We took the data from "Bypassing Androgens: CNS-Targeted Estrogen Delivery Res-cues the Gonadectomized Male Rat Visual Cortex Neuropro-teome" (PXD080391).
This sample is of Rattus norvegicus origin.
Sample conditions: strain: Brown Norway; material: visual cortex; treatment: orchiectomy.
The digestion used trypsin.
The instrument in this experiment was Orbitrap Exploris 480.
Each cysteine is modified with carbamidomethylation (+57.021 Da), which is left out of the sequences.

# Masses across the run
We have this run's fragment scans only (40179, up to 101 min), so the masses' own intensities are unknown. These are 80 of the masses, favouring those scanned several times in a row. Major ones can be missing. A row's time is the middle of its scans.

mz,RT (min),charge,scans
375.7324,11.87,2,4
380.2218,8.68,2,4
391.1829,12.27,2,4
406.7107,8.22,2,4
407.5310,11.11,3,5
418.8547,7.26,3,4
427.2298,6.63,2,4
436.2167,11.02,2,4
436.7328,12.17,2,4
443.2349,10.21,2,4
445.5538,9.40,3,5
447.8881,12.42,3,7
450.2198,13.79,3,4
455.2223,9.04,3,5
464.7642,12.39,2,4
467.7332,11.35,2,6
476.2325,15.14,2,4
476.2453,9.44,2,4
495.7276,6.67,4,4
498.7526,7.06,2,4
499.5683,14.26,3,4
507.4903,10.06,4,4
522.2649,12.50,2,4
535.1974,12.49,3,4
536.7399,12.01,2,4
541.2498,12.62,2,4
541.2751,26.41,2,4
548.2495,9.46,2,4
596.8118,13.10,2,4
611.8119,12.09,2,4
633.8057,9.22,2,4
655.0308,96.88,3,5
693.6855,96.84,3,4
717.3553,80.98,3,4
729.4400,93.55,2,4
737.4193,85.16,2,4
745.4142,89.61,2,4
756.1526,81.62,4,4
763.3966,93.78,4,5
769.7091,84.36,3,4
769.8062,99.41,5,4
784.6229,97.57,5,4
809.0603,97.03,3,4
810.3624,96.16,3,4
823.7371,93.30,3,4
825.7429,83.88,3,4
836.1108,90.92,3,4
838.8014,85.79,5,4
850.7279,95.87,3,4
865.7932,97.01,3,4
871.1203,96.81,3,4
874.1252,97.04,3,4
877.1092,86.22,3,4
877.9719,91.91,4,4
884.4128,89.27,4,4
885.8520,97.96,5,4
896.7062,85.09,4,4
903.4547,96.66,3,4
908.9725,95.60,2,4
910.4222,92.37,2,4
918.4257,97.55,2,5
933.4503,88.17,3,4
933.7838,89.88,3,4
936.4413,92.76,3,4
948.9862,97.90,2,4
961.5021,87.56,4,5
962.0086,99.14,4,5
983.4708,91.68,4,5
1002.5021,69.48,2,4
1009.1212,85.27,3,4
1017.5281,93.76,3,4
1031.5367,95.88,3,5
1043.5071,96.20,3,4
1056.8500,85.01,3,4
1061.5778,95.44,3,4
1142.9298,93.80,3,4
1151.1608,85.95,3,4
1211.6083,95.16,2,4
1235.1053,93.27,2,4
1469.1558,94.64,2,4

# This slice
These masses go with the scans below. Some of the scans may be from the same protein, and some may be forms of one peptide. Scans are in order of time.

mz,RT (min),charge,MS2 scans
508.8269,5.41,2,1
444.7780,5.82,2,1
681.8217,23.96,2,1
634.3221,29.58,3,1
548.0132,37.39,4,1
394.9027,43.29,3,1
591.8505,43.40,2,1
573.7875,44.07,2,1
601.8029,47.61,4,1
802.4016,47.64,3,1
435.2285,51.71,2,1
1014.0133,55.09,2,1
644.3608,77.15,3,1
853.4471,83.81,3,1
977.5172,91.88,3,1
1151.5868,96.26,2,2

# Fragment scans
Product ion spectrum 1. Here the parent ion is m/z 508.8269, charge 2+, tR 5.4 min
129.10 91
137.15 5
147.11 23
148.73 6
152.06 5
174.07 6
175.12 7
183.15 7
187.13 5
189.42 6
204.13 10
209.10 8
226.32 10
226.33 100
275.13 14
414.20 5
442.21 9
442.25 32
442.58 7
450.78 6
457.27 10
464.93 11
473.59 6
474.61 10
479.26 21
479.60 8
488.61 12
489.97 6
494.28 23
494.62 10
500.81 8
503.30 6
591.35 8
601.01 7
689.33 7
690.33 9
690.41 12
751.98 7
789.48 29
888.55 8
Candidate sequences:
* KVVVSQTKK	fairly confident
Assignments: 147.11 is y1 +K | 591.35 is y5 | 690.41 is y6 +V | 789.48 is y7 +V | 888.55 is y8 +V | 129.10 is y1-H2O

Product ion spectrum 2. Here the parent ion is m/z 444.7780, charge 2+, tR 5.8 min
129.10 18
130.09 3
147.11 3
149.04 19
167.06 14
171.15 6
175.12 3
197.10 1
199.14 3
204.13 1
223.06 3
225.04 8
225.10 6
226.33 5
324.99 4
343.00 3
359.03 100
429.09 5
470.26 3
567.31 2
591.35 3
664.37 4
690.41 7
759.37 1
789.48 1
Compared with scan 1, this peptide measures about 128.10 Da lighter. Recurring here: scan 1's y1, y5, y6 and y7.
Candidate sequences:
* VVVSQTKK	fairly confident
Assignments: 147.11 is y1 +K | 591.35 is y5 | 690.41 is y6 +V | 789.48 is y7 +V | 199.14 is b2 +VV | 129.10 is y1-H2O | 130.09 is y1-NH3 | 171.15 is a2

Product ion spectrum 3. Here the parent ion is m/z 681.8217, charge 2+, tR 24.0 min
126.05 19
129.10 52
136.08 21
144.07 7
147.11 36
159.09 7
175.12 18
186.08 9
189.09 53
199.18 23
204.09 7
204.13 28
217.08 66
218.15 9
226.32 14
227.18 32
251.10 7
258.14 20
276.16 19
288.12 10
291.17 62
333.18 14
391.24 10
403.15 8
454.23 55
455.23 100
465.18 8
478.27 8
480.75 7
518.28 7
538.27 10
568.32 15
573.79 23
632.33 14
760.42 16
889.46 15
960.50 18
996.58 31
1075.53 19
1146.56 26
Candidate sequences:
* SEADAEKNLEEK	confident
Assignments: 147.11 is y1 +K | 276.16 is y2 +E | 518.28 is y4 +LE | 632.33 is y5 +N | 760.42 is y6 +K | 889.46 is y7 +E | 960.50 is y8 +A | 480.75 is y8++ | 1075.53 is y9 +D | 538.27 is y9++ | 1146.56 is y10 +A | 573.79 is y10++ | 217.08 is b2 +SE | 288.12 is b3 +A | 403.15 is b4 +D | 129.10 is y1-H2O | 258.14 is y2-H2O | 189.09 is a2

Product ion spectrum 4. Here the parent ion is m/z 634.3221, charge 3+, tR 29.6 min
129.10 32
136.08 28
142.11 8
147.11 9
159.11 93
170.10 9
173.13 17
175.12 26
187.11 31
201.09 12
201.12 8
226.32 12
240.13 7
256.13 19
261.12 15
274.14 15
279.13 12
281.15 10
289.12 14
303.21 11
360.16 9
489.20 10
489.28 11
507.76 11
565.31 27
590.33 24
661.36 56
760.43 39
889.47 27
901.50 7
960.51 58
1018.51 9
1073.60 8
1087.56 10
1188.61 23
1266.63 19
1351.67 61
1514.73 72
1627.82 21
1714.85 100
Candidate sequences:
* SVSLYYTGEKGQRQER	confident
Assignments: 175.12 is y1 +R | 901.50 is y7 | 1087.56 is y9 +GE | 1188.61 is y10 +T | 1351.67 is y11 +Y | 1514.73 is y12 +Y | 1627.82 is y13 +L | 1714.85 is y14 +S | 187.11 is b2 +SV | 274.14 is b3 +S | 256.13 is b3-H2O | 159.11 is a2 | 173.13 is int. SL-CO | 201.12 is int. SL | 136.08 is immonium Y

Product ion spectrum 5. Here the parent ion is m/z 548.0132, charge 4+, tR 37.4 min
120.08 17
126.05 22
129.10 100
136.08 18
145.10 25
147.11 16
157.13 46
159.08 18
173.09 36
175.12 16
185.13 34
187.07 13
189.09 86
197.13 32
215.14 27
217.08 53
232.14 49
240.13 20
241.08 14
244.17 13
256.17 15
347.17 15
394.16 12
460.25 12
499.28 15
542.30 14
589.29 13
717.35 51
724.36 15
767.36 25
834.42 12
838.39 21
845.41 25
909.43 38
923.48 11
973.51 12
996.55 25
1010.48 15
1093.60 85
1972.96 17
Against scan 3, this peptide measures about 826.39 Da heavier. Recurring here: that scan's b2. Moved by the same mass: scan 3's y1 to 973.51 (y9 here), y10 to 1972.96 (y18 here).
Candidate sequences:
* SEADAEKNLEEKQGAEIDGR	fairly confident
Assignments: 175.12 is y1 +R | 232.14 is y2 +G | 347.17 is y3 +D | 460.25 is y4 +I | 589.29 is y5 +E | 717.35 is y7 +GA | 845.41 is y8 +Q | 973.51 is y9 +K | 1972.96 is y18 | 217.08 is b2 +SE | 189.09 is a2
Likely co-fragmented peptide: ALAAGGYDVEK/2 at m/z 547.28, with 147.11 is y1 | 185.13 is b2 | 256.17 is b3 | 767.36 is y7 | 838.39 is y8 | 909.43 is y9

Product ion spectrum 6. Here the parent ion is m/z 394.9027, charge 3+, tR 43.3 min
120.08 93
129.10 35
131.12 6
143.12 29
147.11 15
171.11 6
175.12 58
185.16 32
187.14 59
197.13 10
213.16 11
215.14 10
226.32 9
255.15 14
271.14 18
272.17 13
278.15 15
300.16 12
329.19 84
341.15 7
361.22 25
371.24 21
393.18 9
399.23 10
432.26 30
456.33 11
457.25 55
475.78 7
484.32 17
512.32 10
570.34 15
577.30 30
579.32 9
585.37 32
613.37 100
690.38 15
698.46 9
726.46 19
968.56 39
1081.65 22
Candidate sequences:
* TIRLELQGPR	confident
Assignments: 175.12 is y1 +R | 272.17 is y2 +P | 329.19 is y3 +G | 457.25 is y4 +Q | 570.34 is y5 +L | 968.56 is y8 +RLE | 1081.65 is y9 +I | 361.22 is y9+++ | 215.14 is b2 +TI | 371.24 is b3 +R | 484.32 is b4 +L | 613.37 is b5 +E | 726.46 is b6 +L | 255.15 is y2-NH3 | 475.78 is y8-H2O++ | 197.13 is b2-H2O | 187.14 is a2 | 456.33 is a4 | 585.37 is a5 | 698.46 is a6 | 399.23 is int. RLE | 512.32 is int. IRLE

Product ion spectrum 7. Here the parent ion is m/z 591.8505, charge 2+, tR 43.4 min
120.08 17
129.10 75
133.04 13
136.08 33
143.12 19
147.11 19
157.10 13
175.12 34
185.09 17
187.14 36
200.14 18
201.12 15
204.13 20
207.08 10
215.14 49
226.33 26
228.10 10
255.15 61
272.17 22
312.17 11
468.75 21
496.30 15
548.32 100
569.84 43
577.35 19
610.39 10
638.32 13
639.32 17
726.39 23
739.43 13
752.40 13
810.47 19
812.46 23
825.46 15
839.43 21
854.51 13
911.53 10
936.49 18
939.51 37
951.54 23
The same neutral mass as scan 6, at another charge and at about the same time. The peaks in common include that scan's b2, y1 and y2.
Candidate sequences:
* TIRLELQGPR	confident
Assignments: 175.12 is y1 +R | 272.17 is y2 +P | 812.46 is y7 | 215.14 is b2 +TI | 854.51 is b7 | 911.53 is b8 +G | 255.15 is y2-NH3 | 312.17 is y3-NH3 | 951.54 is y8-NH3 | 187.14 is a2

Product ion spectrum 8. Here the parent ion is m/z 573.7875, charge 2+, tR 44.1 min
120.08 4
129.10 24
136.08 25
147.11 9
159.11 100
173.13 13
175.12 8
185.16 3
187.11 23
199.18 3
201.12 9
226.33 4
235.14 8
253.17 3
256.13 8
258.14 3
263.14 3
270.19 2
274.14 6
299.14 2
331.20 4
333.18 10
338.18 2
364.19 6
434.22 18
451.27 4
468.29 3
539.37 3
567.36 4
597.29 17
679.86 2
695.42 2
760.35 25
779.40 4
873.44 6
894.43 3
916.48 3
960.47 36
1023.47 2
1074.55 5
Against scan 4, the neutral mass is about 754.38 Da lighter. The peaks in common include scan 4's b2 and b3. Shifted by that mass: scan 4's y7 to 147.11 (y1 here), y9 to 333.18 (y3 here), y10 to 434.22 (y4 here), y11 to 597.29 (y5 here), y12 to 760.35 (y6 here).
Candidate sequences:
* SVSLYYTGEK	confident
Assignments: 147.11 is y1 +K | 333.18 is y3 +GE | 434.22 is y4 +T | 597.29 is y5 +Y | 760.35 is y6 +Y | 873.44 is y7 +L | 960.47 is y8 +S | 187.11 is b2 +SV | 274.14 is b3 +S | 129.10 is y1-H2O | 258.14 is y2-H2O | 256.13 is b3-H2O | 159.11 is a2 | 173.13 is int. SL-CO | 201.12 is int. SL | 364.19 is int. SLY | 136.08 is immonium Y
Likely co-fragmented peptide: IRPTVQEDGGDVIYR/3 at m/z 573.30, with 175.12 is y1 | 270.19 is b2 | 338.18 is y2 | 451.27 is y3 | 468.29 is b4 | 567.36 is b5 | 695.42 is b6 | 779.40 is y7 | 894.43 is y8 | 1023.47 is y9

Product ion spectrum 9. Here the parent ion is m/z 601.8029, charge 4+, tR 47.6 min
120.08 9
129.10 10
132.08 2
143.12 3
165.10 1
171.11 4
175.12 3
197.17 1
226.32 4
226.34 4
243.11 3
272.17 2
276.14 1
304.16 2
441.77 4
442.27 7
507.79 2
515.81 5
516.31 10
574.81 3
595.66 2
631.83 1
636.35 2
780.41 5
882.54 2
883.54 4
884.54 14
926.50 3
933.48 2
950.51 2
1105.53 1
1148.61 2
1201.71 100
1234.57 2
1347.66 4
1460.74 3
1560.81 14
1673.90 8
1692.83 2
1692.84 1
Candidate sequences:
* LNQLENPPQREEDHAPEFIK	tentative
Assignments: 1692.84 is y14 | 129.10 is y1-H2O | 120.08 is immonium F

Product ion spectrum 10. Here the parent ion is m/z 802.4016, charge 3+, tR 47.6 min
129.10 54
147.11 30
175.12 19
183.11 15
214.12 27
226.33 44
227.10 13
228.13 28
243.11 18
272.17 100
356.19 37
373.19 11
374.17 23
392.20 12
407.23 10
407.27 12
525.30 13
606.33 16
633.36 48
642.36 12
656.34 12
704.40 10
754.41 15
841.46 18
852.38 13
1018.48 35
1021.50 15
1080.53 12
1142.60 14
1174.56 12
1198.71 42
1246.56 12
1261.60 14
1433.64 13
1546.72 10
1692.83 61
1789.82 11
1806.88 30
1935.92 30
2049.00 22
Candidate sequences:
* LNQLENPPQREEDHAPEFIK via the M+1 peak	confident
Assignments: 147.11 is y1 +K | 407.27 is y3 +FI | 633.36 is y5 +PE | 704.40 is y6 +A | 841.46 is y7 +H | 1692.83 is y14 | 1806.88 is y15 +N | 1935.92 is y16 +E | 2049.00 is y17 +L | 228.13 is b2 +LN | 356.19 is b3 +Q | 129.10 is y1-H2O | 1080.53 is y18-NH3++ | 1546.72 is b13-NH3 | 374.17 is int. PEF

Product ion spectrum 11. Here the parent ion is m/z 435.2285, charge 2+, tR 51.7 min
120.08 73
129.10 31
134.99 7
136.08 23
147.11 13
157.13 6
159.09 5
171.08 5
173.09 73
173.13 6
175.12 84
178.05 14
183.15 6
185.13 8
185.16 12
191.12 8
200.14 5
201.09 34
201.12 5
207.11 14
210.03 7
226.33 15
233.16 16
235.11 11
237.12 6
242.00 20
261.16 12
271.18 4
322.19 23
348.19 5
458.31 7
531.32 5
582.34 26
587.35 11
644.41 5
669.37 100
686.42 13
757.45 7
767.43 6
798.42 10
Candidate sequences:
* AESFIFR	confident
Assignments: 175.12 is y1 +R | 322.19 is y2 +F | 582.34 is y4 +FI | 669.37 is y5 +S | 798.42 is y6 +E | 201.09 is b2 +AE | 173.09 is a2 | 207.11 is int. SF-CO | 233.16 is int. FI-CO | 235.11 is int. SF | 261.16 is int. FI | 348.19 is int. SFI | 120.08 is immonium F

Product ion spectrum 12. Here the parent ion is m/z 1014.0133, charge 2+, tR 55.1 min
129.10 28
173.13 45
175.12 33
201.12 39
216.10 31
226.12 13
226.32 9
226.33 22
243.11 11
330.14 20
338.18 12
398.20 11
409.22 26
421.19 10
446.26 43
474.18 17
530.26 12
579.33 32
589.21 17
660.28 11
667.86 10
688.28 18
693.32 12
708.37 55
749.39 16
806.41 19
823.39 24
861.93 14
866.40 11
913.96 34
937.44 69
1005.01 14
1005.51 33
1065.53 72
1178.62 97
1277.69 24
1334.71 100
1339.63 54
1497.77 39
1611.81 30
Candidate sequences:
* SLSQNYGVLKNDEGIAYR	confident
Assignments: 175.12 is y1 +R | 338.18 is y2 +Y | 409.22 is y3 +A | 579.33 is y5 +GI | 708.37 is y6 +E | 823.39 is y7 +D | 937.44 is y8 +N | 1065.53 is y9 +K | 1178.62 is y10 +L | 1277.69 is y11 +V | 1334.71 is y12 +G | 667.86 is y12++ | 1497.77 is y13 +Y | 749.39 is y13++ | 1611.81 is y14 +N | 806.41 is y14++ | 913.96 is y16++ +SQ | 201.12 is b2 +SL | 530.26 is b5 +SQN | 693.32 is b6 +Y | 861.93 is y15-NH3++ | 398.20 is b4-H2O | 173.13 is a2 | 1005.01 is parent-H2O++ | 1005.51 is parent-NH3++ | 216.10 is int. SQ | 243.11 is int. QN | 330.14 is int. SQN

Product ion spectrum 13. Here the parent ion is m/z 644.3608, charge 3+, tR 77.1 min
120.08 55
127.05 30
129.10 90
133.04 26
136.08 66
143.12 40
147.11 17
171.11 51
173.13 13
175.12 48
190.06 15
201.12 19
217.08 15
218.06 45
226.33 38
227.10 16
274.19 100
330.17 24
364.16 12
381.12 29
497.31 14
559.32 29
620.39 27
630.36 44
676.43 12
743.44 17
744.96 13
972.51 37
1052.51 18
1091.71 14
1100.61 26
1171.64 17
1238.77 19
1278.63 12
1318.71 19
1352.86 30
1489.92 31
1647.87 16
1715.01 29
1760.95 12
Candidate sequences:
* VAISELFAKNDLAAVDVR	confident
Assignments: 175.12 is y1 +R | 274.19 is y2 +V | 559.32 is y5 +AVD | 630.36 is y6 +A | 743.44 is y7 +L | 972.51 is y9 +ND | 1100.61 is y10 +K | 1171.64 is y11 +A | 1318.71 is y12 +F | 1647.87 is y15 +SEL | 1760.95 is y16 +I | 171.11 is b2 +VA | 143.12 is a2 | 173.13 is int. IS-CO | 201.12 is int. IS | 217.08 is int. SE | 330.17 is int. ISE | 120.08 is immonium F
Likely co-fragmented peptide: CGYAGSNFPEHIFPALVGRPIIR/4 at m/z 643.59, with 218.06 is b2 | 381.12 is b3 | 1091.71 is y10 | 1238.77 is y11 | 1715.01 is y15

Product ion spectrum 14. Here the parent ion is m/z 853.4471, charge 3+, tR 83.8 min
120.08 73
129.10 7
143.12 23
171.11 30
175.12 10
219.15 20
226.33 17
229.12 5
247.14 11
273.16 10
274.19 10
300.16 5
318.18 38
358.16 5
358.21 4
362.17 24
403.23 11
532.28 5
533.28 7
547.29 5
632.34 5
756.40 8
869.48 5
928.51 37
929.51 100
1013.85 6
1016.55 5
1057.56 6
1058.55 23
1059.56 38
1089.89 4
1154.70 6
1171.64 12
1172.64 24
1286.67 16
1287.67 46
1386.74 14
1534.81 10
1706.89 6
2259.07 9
Candidate sequences:
* QKIEGSEPTTPFNLFIGNLNPNK	tentative
Assignments: 358.21 is y3 +PNK | 756.40 is y7 | 869.48 is y8 +I | 1016.55 is y9 +F | 129.10 is y1-H2O | 120.08 is b2-H2O++

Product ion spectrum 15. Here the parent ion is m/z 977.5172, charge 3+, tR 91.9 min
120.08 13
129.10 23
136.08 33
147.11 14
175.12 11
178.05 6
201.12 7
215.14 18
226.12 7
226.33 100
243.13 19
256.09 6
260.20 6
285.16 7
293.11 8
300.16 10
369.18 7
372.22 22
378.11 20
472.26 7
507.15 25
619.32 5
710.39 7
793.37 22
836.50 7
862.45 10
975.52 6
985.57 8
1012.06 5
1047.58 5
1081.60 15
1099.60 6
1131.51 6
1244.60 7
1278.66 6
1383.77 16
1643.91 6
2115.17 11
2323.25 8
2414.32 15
Candidate sequences:
* IEGSEPTTPFNLFIGNLNPNKSVAELK via the M+1 peak	fairly confident
Assignments: 147.11 is y1 +K | 260.20 is y2 +L | 985.57 is y9 | 1099.60 is y10 +N | 1383.77 is y13 +GNL | 1643.91 is y15 +FI | 2115.17 is y19 | 2414.32 is y22 +PTT | 243.13 is b2 +IE | 300.16 is b3 +G | 129.10 is y1-H2O | 1081.60 is y10-H2O | 369.18 is b4-H2O | 215.14 is a2 | 285.16 is int. IGN | 472.26 is int. PFNL | 619.32 is int. PFNLF | 120.08 is immonium F

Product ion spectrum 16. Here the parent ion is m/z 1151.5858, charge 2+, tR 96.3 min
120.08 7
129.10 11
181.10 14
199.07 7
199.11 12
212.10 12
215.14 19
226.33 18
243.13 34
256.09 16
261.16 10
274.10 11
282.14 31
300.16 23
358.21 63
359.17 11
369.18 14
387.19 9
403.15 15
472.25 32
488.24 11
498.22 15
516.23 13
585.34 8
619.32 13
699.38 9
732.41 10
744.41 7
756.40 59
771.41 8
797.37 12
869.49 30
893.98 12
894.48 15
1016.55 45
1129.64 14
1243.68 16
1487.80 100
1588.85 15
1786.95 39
Candidate sequences:
* IEGSEPTTPFNLFIGNLNPNK	confident
Assignments: 261.16 is y2 +NK | 358.21 is y3 +P | 472.25 is y4 +N | 585.34 is y5 +L | 699.38 is y6 +N | 756.40 is y7 +G | 869.49 is y8 +I | 1016.55 is y9 +F | 1129.64 is y10 +L | 1243.68 is y11 +N | 1487.80 is y13 +PF | 744.41 is y13++ | 1588.85 is y14 +T | 1786.95 is y16 +PT | 893.98 is y16++ | 243.13 is b2 +IE | 300.16 is b3 +G | 387.19 is b4 +S | 516.23 is b5 +E | 129.10 is y1-H2O | 282.14 is b3-H2O | 369.18 is b4-H2O | 498.22 is b5-H2O | 797.37 is b8-H2O | 215.14 is a2 | 488.24 is a5 | 181.10 is int. PT-H2O | 199.11 is int. PT | 212.10 is int. NP | 256.09 is int. EGS-H2O | 274.10 is int. EGS | 359.17 is int. PFN | 403.15 is int. EGSE | 619.32 is int. PFNLF | 732.41 is int. PFNLFI | 120.08 is immonium F | 894.48 is y16++ iso1

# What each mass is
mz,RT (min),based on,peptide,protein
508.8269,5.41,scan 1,KVVVSQTKK,Ncl
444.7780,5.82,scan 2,VVVSQTKK,Ncl
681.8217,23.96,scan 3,SEADAEKNLEEK,Ncl
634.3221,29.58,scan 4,SVSLYYTGEKGQRQER,Ncl
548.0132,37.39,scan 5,SEADAEKNLEEKQGAEIDGR,Ncl
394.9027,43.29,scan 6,TIRLELQGPR,Ncl
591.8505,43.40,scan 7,TIRLELQGPR,Ncl
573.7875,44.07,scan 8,SVSLYYTGEK,Ncl
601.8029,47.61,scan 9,LNQLENPPQREEDHAPEFIK (uncertain),"Fam107a, if the peptide is right"
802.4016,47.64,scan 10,LNQLENPPQREEDHAPEFIK via the M+1 peak,Fam107a
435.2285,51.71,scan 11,AESFIFR,Mtap
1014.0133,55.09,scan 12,SLSQNYGVLKNDEGIAYR,Prdx2
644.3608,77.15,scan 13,VAISELFAKNDLAAVDVR,Ncl
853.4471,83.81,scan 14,QKIEGSEPTTPFNLFIGNLNPNK (uncertain),"Ncl, if the peptide is right"
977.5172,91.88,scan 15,IEGSEPTTPFNLFIGNLNPNKSVAELK via the M+1 peak,Ncl
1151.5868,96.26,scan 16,IEGSEPTTPFNLFIGNLNPNK,Ncl

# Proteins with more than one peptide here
- Scans 1, 2, 3, 4, 5, 6, 7, 8, 13, 15 and 16: 10 peptides of Nucleolin (Ncl, P13383). These scans cover residues 63-71, 302-346, 442-477 and 555-564 of its 713 residues. Scan 14 may belong here too.